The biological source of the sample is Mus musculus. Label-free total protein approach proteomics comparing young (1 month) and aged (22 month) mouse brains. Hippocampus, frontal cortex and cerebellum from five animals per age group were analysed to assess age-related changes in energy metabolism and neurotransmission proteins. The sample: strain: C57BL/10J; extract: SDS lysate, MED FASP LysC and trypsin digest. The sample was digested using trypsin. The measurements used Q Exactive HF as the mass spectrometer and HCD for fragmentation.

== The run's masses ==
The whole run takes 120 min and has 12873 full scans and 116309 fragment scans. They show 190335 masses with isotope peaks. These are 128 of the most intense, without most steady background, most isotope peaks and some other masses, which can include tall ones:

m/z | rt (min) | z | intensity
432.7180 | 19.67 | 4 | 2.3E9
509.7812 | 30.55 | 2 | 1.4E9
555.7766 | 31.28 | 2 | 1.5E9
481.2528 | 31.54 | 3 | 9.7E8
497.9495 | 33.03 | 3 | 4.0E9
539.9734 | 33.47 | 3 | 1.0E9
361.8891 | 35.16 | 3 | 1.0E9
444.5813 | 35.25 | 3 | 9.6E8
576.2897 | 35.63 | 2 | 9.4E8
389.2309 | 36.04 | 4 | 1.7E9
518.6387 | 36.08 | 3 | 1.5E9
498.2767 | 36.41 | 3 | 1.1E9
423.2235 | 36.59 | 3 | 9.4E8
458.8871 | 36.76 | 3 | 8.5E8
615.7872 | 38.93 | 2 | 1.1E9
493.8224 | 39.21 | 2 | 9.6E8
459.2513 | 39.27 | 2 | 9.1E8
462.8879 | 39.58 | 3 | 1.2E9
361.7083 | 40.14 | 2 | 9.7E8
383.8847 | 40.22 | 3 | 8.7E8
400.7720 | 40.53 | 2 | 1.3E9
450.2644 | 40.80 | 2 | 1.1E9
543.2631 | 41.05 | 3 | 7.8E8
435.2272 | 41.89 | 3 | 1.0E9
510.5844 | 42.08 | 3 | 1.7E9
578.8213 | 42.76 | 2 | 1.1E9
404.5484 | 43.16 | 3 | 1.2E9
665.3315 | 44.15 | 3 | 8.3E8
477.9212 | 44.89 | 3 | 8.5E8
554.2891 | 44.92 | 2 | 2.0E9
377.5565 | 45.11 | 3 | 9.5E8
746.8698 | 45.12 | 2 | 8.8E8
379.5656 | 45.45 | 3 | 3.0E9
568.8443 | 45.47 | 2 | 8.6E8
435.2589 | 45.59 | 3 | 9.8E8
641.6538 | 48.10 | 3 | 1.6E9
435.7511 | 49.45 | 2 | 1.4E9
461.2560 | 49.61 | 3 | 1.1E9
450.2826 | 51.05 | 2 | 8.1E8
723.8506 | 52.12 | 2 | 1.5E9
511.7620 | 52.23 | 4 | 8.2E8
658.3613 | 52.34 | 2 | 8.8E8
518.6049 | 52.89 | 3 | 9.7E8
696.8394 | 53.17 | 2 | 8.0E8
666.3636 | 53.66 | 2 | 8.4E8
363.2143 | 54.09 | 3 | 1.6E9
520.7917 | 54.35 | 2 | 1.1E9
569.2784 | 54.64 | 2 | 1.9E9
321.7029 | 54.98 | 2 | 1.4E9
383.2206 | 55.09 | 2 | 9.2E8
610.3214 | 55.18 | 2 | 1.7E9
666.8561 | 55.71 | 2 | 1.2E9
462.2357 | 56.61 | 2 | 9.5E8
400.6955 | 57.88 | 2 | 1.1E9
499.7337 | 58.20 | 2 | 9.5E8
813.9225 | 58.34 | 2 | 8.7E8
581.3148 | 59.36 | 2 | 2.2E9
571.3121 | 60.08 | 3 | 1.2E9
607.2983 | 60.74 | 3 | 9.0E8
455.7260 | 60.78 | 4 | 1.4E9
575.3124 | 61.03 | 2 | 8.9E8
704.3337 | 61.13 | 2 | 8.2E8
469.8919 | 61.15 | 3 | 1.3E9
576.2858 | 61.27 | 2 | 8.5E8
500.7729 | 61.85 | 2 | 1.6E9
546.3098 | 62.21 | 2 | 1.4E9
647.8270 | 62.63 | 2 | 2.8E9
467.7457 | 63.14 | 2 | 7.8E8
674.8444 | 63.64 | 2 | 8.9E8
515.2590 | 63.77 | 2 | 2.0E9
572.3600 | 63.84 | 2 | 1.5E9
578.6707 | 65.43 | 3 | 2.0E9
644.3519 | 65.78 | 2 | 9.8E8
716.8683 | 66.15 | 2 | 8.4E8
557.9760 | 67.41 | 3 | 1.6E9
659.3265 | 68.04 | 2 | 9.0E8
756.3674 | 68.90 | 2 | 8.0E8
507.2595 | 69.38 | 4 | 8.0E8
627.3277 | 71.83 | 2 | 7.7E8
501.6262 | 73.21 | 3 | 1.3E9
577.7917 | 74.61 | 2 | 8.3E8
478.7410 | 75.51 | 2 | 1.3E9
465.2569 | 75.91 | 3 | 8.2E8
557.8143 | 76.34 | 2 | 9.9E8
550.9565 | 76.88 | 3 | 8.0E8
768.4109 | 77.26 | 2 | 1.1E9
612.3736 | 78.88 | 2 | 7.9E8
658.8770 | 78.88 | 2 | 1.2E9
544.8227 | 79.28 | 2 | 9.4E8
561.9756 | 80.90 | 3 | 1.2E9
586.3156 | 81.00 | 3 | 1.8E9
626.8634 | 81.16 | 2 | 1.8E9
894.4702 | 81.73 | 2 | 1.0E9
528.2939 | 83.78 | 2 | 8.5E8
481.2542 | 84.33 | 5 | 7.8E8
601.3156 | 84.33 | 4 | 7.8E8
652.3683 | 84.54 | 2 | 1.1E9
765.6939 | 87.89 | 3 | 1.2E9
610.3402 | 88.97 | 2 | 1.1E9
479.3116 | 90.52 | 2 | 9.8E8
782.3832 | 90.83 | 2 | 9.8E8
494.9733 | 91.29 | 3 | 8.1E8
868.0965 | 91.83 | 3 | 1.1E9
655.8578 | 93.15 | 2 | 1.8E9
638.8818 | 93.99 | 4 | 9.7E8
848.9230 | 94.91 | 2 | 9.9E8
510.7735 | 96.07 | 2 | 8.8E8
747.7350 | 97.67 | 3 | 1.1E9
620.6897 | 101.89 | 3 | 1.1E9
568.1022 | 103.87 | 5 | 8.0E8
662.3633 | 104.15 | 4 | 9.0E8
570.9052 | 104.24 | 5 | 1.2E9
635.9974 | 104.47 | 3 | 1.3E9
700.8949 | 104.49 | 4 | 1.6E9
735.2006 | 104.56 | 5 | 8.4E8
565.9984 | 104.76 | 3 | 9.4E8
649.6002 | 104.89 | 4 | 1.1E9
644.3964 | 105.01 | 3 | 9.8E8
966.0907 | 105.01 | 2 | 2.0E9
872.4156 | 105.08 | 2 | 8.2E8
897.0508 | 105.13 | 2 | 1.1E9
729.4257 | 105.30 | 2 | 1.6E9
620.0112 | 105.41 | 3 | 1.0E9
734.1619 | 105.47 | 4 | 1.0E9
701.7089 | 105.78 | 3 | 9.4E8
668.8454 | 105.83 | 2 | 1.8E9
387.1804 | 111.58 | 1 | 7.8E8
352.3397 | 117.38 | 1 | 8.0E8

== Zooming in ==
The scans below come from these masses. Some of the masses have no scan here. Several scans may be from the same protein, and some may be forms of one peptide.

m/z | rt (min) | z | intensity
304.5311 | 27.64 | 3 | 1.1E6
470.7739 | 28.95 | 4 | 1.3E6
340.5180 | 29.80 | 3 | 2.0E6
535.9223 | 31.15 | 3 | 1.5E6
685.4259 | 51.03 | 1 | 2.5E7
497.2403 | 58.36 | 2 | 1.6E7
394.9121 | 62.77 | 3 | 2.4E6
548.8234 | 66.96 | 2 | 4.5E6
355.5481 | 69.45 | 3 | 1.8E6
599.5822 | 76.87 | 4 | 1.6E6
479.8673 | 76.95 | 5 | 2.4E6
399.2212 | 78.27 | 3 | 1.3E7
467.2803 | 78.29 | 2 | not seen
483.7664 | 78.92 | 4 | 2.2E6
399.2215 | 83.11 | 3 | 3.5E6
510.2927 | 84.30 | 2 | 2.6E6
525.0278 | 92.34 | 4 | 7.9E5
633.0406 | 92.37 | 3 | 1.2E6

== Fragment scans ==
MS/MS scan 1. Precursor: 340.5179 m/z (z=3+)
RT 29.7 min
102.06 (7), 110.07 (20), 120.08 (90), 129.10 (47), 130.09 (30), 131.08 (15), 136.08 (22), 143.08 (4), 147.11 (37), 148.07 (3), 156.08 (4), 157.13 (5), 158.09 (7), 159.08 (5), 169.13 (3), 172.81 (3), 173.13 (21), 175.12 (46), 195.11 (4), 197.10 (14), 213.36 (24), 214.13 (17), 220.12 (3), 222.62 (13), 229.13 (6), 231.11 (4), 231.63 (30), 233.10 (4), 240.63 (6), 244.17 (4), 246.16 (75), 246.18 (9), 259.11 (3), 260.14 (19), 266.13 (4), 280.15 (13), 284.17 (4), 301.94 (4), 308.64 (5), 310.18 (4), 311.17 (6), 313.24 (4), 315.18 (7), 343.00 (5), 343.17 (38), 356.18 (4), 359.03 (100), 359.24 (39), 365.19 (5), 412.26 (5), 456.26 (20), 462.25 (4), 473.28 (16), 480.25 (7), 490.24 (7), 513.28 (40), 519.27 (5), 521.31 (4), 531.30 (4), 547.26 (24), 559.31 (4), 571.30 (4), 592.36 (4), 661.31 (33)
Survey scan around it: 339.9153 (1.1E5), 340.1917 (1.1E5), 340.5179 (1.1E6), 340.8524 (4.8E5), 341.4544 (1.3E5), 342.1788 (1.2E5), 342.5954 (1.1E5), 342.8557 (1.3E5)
Peptide: GREFGNLAR, probability 0.98
Annotated peaks:
mz,ion
102.06,immonium E
120.08,immonium F
158.09,y1-NH3
175.12,y1
197.10,b2-NH3
214.13,b2
229.13,y2-NH3
246.16,y2
315.18,a3
343.17,b3
359.24,y3
456.26,y4-NH3
462.25,a4
473.28,y4
490.24,b4
513.28,y5-NH3
519.27,a5
547.26,b5
661.31,b6

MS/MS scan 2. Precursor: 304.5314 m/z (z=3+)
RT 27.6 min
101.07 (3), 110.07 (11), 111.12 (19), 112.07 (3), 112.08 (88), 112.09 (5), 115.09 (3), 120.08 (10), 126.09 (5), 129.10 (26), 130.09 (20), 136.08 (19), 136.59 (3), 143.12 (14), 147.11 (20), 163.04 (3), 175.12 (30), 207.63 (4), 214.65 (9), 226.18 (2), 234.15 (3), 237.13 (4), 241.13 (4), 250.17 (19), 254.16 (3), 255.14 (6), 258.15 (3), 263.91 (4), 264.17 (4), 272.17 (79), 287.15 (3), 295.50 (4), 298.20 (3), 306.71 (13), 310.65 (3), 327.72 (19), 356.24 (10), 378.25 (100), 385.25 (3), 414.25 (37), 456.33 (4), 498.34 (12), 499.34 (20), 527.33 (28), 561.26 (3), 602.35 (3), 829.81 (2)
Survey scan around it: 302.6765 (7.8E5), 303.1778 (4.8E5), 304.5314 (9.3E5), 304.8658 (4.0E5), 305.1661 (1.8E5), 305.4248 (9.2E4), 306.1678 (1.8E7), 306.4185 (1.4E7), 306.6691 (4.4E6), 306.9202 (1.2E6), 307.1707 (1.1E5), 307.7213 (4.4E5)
Peptide: AVRSLLPR, probability 0.98
Annotated peaks:
mz,ion
112.09,immonium R-NH3
136.59,y2++
143.12,a2
175.12,y1
207.63,b4++
254.16,y2-H2O
255.14,y2-NH3
264.17,b5++
272.17,y2
385.25,y3
414.25,b4
498.34,y4
499.34,a5
527.33,b5

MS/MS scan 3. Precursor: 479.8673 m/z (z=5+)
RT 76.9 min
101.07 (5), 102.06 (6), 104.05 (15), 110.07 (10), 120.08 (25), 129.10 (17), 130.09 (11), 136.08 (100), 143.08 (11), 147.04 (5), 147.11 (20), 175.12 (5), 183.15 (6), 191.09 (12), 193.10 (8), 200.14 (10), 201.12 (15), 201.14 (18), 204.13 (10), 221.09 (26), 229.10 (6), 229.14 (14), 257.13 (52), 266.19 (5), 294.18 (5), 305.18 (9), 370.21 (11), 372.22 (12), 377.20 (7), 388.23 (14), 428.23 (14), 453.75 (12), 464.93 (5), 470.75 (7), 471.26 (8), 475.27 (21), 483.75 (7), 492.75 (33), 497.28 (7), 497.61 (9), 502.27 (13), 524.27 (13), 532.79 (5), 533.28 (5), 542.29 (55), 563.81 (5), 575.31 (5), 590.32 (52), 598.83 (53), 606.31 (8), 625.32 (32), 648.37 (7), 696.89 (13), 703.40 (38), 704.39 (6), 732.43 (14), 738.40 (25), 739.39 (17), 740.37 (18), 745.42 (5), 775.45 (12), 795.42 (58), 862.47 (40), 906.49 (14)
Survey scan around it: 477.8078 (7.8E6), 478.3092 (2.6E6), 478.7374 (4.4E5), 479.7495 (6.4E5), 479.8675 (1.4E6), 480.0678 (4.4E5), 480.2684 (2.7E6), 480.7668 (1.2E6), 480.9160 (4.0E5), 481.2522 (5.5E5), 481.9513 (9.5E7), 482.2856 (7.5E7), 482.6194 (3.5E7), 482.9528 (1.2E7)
Peptide: SPLHLVQMPPVIVETARSHQR, probability 0.90
Annotated peaks:
mz,ion
101.07,immonium Q
102.06,immonium E
104.05,immonium M
110.07,immonium H
175.12,y1
294.18,internal-PPV
388.23,b7++
428.23,y7++
453.75,b8++
464.93,y12+++
483.75,y8-H2O++
492.75,y8++
497.28,y13+++
497.61,y13+++ isotope
502.27,b9++
533.28,y9-H2O++
542.29,y9++
590.32,y10-NH3++
598.83,y10++
648.37,y11++
696.89,y12++
745.42,y13++
775.45,b7
906.49,b8

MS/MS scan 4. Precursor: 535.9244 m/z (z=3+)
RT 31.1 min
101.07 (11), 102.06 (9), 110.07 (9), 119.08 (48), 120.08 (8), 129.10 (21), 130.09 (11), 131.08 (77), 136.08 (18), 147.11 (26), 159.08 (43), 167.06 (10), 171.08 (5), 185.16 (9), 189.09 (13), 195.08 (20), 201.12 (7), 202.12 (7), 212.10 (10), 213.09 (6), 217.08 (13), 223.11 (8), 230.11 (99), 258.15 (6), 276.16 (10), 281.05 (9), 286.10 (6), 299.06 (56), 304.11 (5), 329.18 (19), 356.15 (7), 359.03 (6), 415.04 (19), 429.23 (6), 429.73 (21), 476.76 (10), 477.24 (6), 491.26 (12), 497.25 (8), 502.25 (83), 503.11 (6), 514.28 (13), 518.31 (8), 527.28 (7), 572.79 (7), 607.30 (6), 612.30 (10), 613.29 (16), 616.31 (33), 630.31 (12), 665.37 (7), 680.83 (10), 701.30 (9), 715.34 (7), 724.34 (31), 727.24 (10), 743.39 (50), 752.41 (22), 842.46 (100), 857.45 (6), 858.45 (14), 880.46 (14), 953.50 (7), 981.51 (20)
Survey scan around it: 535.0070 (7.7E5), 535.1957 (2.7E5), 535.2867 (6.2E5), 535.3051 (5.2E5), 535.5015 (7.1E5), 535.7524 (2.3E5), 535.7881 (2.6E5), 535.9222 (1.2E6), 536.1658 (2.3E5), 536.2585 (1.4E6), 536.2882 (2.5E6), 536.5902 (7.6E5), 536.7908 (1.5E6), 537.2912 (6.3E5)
Peptide: SASESYTQSFQSRK, probability 0.99
Annotated peaks:
mz,ion
101.07,immonium Q
102.06,immonium E
120.08,immonium F
129.10,y1-H2O
130.09,y1-NH3
131.08,a2
136.08,immonium Y
147.11,y1
159.08,b2
286.10,internal-SES-H2O
304.11,internal-SES
491.26,y8++
518.31,y4
572.79,y9++
607.30,y10-H2O++
616.31,y10++
665.37,y5
680.83,y11++
715.34,y12-H2O++
724.34,y12++
752.41,y6
880.46,y7
981.51,y8

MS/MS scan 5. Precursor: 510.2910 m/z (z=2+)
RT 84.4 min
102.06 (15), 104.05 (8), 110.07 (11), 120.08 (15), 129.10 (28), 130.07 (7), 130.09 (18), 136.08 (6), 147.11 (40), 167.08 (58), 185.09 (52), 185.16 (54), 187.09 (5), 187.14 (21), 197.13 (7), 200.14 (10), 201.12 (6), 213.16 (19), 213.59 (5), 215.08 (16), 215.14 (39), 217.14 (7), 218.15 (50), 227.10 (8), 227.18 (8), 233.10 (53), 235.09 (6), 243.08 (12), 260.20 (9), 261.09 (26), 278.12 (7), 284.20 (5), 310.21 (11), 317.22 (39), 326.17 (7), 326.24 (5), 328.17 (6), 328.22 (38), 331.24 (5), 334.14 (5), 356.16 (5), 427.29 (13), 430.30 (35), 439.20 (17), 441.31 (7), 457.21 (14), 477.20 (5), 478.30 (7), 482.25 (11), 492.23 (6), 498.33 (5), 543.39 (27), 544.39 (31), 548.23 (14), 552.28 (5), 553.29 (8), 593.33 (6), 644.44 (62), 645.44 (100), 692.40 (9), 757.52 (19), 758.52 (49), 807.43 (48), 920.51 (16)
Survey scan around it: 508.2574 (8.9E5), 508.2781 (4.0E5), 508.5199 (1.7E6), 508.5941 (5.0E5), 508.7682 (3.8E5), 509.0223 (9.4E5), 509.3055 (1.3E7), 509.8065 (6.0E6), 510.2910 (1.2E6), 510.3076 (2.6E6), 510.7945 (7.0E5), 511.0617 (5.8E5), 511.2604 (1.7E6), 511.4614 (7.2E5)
Peptide: VLDVDFAIK, probability 0.99
Annotated peaks:
mz,ion
120.08,immonium F
129.10,y1-H2O
130.09,y1-NH3
147.11,y1
185.16,a2
213.16,b2
260.20,y2
331.24,y3
478.30,y4
593.33,y5
692.40,y6
807.43,y7
920.51,y8

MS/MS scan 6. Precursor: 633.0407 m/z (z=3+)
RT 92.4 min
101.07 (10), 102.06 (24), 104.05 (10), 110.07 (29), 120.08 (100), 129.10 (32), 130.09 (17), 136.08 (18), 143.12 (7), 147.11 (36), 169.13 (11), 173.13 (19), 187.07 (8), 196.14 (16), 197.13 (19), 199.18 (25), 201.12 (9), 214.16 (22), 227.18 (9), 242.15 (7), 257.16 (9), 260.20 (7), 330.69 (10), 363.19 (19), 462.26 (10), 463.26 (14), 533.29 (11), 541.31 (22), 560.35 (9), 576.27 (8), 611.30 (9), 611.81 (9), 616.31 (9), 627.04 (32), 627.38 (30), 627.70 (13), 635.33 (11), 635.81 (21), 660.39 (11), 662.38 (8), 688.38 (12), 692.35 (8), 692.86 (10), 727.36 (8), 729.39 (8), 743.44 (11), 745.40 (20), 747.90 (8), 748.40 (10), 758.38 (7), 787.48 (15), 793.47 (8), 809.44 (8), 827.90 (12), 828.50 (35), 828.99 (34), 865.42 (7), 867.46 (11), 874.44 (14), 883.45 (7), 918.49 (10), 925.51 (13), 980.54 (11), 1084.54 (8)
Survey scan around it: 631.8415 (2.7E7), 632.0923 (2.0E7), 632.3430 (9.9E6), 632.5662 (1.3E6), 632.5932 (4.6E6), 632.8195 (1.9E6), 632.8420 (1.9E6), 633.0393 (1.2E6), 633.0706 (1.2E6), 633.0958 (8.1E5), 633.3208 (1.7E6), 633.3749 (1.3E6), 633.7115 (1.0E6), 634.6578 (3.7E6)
Peptide: QIAVMRGQILNLTQALK, probability 0.90
Annotated peaks:
mz,ion
101.07,a1
104.05,immonium M
129.10,y1-H2O
130.09,y1-NH3
147.11,y1
214.16,a2
242.15,b2
260.20,y2
560.35,y5
627.04,parent-H2O+++
660.39,b12-H2O++
743.44,y13++
787.48,y7
828.50,y15++
867.46,b8-NH3
980.54,b9-NH3
Probable second peptide in the scan: AERLAFGESLMTHAMTFTAVSEK, charge 4, m/z 632.57; its peaks: y3 363.19, y4 462.26, b5 541.31, b6 688.38

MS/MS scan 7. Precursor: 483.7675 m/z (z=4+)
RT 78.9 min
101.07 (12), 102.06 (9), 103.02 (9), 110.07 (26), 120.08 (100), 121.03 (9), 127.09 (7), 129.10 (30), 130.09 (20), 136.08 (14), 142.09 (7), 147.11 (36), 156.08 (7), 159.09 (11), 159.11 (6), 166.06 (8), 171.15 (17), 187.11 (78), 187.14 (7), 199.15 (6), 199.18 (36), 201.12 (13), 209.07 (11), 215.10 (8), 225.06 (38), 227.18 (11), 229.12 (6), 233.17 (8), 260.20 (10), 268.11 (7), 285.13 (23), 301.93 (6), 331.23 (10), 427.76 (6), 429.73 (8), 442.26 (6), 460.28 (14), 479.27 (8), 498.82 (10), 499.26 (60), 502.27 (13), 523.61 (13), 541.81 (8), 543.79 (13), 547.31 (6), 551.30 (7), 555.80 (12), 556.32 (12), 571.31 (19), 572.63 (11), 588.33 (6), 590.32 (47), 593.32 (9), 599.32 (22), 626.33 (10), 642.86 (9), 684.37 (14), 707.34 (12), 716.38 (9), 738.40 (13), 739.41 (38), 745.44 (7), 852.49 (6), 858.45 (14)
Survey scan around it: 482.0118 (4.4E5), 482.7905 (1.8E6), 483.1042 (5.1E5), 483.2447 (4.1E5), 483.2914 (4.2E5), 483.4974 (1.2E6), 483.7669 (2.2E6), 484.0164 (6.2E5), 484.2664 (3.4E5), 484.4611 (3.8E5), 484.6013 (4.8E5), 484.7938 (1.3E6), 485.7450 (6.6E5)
Peptide: FRLLSQHDISFQEALK, probability 0.90
Annotated peaks:
mz,ion
101.07,immonium Q
102.06,immonium E
110.07,immonium H
120.08,immonium F
129.10,y1-H2O
130.09,y1-NH3
147.11,y1
260.20,y2
331.23,y3
442.26,y4-H2O
460.28,y4
499.26,b8++
555.80,b9++
571.31,y5-NH3
588.33,y5
590.32,b10-H2O++
599.32,b10++
745.44,b6

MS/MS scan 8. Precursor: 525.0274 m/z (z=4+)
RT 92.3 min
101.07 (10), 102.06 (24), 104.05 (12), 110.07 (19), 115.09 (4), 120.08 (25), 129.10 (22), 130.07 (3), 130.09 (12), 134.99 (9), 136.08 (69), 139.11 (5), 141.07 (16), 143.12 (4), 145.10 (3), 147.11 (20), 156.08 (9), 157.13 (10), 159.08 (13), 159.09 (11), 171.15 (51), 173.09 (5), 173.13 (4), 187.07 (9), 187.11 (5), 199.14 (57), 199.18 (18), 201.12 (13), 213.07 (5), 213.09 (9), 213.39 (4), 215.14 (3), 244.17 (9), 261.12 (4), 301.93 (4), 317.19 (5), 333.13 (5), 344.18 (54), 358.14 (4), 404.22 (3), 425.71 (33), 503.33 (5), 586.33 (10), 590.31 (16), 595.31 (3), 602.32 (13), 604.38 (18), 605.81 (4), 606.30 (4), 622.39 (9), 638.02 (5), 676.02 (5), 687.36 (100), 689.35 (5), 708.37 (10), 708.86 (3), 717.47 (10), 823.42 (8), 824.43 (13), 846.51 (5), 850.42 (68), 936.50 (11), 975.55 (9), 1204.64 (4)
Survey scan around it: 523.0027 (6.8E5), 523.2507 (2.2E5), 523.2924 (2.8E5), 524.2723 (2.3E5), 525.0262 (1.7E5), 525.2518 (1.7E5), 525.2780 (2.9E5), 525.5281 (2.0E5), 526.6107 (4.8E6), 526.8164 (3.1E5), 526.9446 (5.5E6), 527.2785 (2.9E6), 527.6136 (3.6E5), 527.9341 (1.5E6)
Peptide: ADMNVHLLPMEELTSRLK, probability 0.99
Annotated peaks:
mz,ion
102.06,immonium E
104.05,immonium M
110.07,immonium H
129.10,y1-H2O
130.09,y1-NH3
147.11,y1
159.08,a2
187.07,b2
503.33,y4
602.32,y10++
604.38,y5
676.02,y17+++
717.47,y6
846.51,y7
975.55,y8

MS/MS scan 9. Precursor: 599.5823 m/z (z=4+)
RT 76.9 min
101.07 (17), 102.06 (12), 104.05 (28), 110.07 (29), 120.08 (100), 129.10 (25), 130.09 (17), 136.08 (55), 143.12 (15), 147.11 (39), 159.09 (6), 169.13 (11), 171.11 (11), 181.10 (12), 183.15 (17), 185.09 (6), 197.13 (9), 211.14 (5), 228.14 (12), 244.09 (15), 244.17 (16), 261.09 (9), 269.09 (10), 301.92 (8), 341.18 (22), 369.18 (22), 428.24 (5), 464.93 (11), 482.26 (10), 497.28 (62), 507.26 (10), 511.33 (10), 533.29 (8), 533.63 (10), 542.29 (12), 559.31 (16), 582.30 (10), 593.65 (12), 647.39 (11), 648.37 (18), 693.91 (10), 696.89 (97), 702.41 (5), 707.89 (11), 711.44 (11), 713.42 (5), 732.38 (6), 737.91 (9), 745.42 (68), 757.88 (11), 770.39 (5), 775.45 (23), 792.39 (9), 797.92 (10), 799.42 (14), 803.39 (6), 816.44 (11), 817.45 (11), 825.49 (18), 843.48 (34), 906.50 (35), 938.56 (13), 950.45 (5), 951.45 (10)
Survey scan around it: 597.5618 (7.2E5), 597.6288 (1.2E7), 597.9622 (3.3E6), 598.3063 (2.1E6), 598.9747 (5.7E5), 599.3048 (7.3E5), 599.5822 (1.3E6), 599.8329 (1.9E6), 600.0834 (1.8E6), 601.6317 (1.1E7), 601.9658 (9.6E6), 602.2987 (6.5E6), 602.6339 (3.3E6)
The same neutral mass as scan 3, at another charge and at about the same time. Shared peaks include that scan's b7, b8, y9++, y11++, y12++, y12+++, y13++ and y13+++.
Peptide: SPLHLVQMPPVIVETARSHQR, probability 0.90
Annotated peaks:
mz,ion
101.07,immonium Q
102.06,immonium E
104.05,immonium M
110.07,immonium H
185.09,b2
464.93,y12+++
497.28,y13+++
542.29,y9++
647.39,b6
648.37,y11++
696.89,y12++
745.42,y13++
775.45,b7
906.50,b8

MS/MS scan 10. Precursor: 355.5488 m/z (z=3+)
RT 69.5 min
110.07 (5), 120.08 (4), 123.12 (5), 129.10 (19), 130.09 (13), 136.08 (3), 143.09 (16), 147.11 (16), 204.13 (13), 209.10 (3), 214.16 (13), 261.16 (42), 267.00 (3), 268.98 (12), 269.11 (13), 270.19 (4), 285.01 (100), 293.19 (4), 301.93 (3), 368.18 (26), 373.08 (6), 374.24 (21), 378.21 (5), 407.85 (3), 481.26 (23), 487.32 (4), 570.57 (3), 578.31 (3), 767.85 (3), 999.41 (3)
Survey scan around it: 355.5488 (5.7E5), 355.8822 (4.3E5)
Peptide: MHVLPLIGGK, probability 0.99
Annotated peaks:
mz,ion
110.07,immonium H
129.10,y1-H2O
130.09,y1-NH3
147.11,y1
204.13,y2
261.16,y3
269.11,b2
368.18,b3
374.24,y4
481.26,b4
487.32,y5
578.31,b5

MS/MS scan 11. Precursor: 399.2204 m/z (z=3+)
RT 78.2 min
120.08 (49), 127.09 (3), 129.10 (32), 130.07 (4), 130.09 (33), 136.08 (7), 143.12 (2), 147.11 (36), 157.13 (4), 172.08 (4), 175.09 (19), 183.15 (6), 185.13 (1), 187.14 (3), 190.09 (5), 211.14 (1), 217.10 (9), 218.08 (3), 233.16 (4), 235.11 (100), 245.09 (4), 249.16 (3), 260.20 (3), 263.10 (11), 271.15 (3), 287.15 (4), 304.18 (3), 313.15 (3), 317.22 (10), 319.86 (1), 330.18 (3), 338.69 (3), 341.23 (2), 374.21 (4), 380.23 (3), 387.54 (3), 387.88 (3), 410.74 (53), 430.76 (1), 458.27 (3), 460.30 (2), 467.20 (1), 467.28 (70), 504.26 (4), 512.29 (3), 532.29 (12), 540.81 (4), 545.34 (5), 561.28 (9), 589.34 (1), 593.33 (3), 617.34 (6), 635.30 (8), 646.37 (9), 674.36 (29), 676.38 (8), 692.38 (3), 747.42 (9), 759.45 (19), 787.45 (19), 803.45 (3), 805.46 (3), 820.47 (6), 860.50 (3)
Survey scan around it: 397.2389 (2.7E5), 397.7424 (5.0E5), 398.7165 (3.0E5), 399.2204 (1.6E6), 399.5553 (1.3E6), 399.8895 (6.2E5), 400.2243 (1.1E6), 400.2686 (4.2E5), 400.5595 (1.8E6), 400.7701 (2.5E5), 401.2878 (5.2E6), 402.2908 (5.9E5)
Peptide: DFLARFEGLK, probability 0.65; alternatively DFIARFEGLK, probability 0.35
Leucine and isoleucine cannot be told apart here.
Annotated peaks, taking the likeliest candidate:
mz,ion
120.08,immonium F
129.10,y1-H2O
130.09,y1-NH3
147.11,y1
157.13,internal-LA-CO
185.13,internal-LA
235.11,a2
245.09,b2-H2O
260.20,y2
263.10,b2
304.18,internal-RF
317.22,y3
341.23,internal-LAR
410.74,y7++
458.27,y8-H2O++
467.28,y8++
504.26,internal-ARFE
540.81,y9++
593.33,y5
803.45,y7-NH3
820.47,y7

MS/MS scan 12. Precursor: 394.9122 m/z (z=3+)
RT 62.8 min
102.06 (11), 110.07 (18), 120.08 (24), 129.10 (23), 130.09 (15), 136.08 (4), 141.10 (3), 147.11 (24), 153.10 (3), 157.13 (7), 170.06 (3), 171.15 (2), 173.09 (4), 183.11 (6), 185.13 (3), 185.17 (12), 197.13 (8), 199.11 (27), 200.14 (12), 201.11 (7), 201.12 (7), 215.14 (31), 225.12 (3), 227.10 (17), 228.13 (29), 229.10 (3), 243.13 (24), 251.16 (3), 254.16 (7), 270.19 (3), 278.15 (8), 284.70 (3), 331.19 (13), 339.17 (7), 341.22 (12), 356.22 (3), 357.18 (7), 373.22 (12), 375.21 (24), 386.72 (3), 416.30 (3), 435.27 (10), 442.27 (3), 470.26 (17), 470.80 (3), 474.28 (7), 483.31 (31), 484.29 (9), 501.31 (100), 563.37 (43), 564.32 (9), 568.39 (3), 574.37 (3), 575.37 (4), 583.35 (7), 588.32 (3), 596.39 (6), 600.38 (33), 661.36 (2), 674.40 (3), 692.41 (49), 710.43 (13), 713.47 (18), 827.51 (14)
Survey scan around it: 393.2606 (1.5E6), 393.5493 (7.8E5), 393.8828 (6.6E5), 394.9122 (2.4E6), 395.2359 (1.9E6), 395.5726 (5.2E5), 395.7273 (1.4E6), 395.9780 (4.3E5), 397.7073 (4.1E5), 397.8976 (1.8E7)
Peptide: LELNIVPRTK, probability 0.99
Annotated peaks:
mz,ion
102.06,immonium E
129.10,y1-H2O
130.09,y1-NH3
147.11,y1
197.13,internal-VP
200.14,internal-LN-CO
215.14,a2
225.12,b2-H2O
228.13,internal-LN
243.13,b2
251.16,y4++
254.16,internal-PR
339.17,internal-ELN-H2O
341.22,internal-LNI
356.22,b3
357.18,internal-ELN
442.27,a4
470.26,b4
470.80,y8++
483.31,y4-H2O
501.31,y4
583.35,b5
600.38,y5
713.47,y6
827.51,y7

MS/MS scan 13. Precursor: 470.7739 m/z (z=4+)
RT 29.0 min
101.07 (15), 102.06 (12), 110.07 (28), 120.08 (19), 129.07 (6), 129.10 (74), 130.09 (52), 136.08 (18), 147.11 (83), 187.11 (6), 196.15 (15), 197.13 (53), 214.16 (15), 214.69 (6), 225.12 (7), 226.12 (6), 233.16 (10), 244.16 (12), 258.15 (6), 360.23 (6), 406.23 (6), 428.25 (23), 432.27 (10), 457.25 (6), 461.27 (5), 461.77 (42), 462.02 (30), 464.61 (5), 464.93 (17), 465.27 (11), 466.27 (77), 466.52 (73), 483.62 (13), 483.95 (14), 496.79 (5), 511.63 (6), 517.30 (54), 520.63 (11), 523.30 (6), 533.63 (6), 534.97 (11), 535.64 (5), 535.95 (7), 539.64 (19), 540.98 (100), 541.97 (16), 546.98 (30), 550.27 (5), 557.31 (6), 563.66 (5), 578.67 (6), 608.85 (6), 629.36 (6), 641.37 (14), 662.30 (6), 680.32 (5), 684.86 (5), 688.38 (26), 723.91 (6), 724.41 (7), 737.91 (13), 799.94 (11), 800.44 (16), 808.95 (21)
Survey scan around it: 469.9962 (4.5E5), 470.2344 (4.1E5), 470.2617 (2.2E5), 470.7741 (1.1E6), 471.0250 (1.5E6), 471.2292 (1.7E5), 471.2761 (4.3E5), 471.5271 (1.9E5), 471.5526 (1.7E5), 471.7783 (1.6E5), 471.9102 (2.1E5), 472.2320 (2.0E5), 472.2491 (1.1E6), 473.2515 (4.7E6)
Peptide: no peptide assigned

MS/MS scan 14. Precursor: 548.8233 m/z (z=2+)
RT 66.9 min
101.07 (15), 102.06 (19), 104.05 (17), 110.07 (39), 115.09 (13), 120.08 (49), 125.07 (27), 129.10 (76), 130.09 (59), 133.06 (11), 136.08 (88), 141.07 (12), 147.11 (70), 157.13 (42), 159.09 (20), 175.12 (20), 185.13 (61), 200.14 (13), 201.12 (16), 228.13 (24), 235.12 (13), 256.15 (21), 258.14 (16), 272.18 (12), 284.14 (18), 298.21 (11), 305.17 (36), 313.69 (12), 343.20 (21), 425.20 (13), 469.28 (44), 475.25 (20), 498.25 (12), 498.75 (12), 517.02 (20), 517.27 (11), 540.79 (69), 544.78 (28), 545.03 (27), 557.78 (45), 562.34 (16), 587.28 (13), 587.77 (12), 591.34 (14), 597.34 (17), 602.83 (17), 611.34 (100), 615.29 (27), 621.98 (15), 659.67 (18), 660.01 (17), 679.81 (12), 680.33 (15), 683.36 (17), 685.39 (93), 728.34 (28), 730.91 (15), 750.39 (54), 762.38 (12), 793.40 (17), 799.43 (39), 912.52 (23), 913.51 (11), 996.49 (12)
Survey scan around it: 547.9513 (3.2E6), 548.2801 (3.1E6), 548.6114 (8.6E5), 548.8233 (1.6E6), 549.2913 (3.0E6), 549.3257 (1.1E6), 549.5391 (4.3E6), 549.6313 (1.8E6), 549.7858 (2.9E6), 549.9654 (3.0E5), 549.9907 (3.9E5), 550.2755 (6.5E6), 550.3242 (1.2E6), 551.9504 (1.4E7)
Peptide: LALNPLAQEK, probability 0.99
Annotated peaks:
mz,ion
101.07,immonium Q
102.06,immonium E
129.10,y1-H2O
130.09,y1-NH3
147.11,y1
157.13,a2
185.13,b2
258.14,y2-H2O
298.21,b3
343.20,y6++
475.25,y4
685.39,y6
799.43,y7
912.52,y8

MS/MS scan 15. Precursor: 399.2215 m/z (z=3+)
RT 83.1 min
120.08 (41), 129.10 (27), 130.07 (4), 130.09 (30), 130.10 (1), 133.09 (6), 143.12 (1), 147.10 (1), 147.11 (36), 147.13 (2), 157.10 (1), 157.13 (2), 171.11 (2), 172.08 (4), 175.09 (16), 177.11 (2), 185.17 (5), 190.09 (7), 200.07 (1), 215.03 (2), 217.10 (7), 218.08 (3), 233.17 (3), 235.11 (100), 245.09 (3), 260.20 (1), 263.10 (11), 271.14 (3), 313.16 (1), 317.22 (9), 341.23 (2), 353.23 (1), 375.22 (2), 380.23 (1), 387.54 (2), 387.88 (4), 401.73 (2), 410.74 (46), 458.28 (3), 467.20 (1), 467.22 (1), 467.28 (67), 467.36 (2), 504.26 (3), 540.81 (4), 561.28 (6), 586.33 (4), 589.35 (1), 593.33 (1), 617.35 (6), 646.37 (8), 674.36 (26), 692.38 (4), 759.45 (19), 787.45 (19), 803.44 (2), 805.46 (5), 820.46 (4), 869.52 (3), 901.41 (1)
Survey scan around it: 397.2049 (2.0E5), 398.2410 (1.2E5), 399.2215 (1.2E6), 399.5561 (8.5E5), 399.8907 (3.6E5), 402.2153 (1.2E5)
Peptide: DFLARFEGLK, probability 0.65; alternatively DFIARFEGLK, probability 0.35
Leucine and isoleucine cannot be told apart here.
Annotated peaks, taking the likeliest candidate:
mz,ion
120.08,immonium F
129.10,y1-H2O
130.09,y1-NH3
143.12,internal-GL-CO
147.11,y1
171.11,internal-GL
235.11,a2
245.09,b2-H2O
260.20,y2
263.10,b2
317.22,y3
341.23,internal-LAR
375.22,y6++
401.73,y7-H2O++
410.74,y7++
458.28,y8-H2O++
467.28,y8++
504.26,internal-ARFE
540.81,y9++
593.33,y5
803.44,y7-NH3
820.46,y7

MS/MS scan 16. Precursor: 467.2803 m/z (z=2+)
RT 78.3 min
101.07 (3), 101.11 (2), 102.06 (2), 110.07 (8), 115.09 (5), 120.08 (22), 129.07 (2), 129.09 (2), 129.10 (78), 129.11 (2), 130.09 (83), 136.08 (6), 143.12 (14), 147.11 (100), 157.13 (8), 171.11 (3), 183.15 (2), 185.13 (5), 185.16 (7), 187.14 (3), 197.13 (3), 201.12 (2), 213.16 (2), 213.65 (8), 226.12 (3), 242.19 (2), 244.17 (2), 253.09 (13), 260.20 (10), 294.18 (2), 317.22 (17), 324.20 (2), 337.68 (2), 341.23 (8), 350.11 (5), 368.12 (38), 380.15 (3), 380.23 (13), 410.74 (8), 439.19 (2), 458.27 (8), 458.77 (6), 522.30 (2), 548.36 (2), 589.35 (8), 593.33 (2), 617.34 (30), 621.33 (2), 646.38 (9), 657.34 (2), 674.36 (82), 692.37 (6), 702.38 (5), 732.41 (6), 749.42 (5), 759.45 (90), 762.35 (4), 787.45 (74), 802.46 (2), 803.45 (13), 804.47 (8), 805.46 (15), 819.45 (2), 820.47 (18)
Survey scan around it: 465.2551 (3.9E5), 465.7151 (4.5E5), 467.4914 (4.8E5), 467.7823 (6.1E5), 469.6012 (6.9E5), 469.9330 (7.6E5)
Peptide: LARFEGLK, probability 0.50; alternatively IARFEGLK, probability 0.50
Leucine and isoleucine cannot be told apart here.
Annotated peaks, taking the likeliest candidate:
mz,ion
101.11,immonium K
102.06,immonium E
120.08,immonium F
129.10,y1-H2O
130.09,y1-NH3
143.12,internal-GL-CO
147.11,y1
157.13,a2
171.11,internal-GL
185.13,b2
242.19,y2-H2O
260.20,y2
317.22,y3
324.20,b3-NH3
337.68,b6++
341.23,b3
410.74,y7++
458.27,parent-H2O++
458.77,parent-NH3++
589.35,a5
593.33,y5
617.34,b5
657.34,b6-NH3
674.36,b6
732.41,y6-NH3
749.42,y6
759.45,a7
787.45,b7
802.46,y7-H2O
803.45,y7-NH3
820.47,y7

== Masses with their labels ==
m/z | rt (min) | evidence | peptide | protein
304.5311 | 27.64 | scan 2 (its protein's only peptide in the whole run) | AVRSLLPR | C2H2-type domain-containing protein (Q8BIN4) (rests on one peptide)
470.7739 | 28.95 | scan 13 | not assigned | -
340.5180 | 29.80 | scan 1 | GREFGNLAR | Uqcrq
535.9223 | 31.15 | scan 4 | SASESYTQSFQSRK | Pi4k2a
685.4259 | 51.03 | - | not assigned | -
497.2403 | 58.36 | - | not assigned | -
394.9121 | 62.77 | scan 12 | LELNIVPRTK | Pi4k2a
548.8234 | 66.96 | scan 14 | LALNPLAQEK | Pde12
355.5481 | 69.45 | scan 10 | MHVLPLIGGK | Phlpp1
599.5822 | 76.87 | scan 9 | SPLHLVQMPPVIVETARSHQR | Pi4k2a
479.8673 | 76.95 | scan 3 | SPLHLVQMPPVIVETARSHQR | Pi4k2a
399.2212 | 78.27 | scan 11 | DFLARFEGLK (I or L uncertain) | Gstm1 (or a close relative)
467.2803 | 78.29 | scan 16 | LARFEGLK (I or L uncertain) | Gstm1 (or a close relative)
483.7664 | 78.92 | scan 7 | FRLLSQHDISFQEALK | Pde12
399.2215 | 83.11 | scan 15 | DFLARFEGLK (I or L uncertain) | Gstm1 (or a close relative)
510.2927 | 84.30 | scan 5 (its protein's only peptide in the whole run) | VLDVDFAIK | Abhd1 (rests on one peptide)
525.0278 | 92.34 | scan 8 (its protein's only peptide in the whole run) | ADMNVHLLPMEELTSRLK | Ssh2 (rests on one peptide)
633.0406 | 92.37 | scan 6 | QIAVMRGQILNLTQALK | Pi4k2a

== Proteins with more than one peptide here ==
- Scans 3, 4, 6, 9 and 12: 4 peptides of Phosphatidylinositol 4-kinase type 2-alpha (Pi4k2a, Q2TBE6). These scans cover residues 203-212, 419-435 and 439-473 of its 479 residues.
- Scans 7 and 14: 2 peptides of 2',5'-phosphodiesterase 12 (Pde12, Q3TIU4). These scans cover residues 390-405 and 417-426 of its 608 residues.
- Scans 11, 15 and 16: 2 peptides of Glutathione S-transferase Mu 1 (Gstm1, P10649). These scans cover residues 183-192 of its 218 residues. Each could also come from a close relative.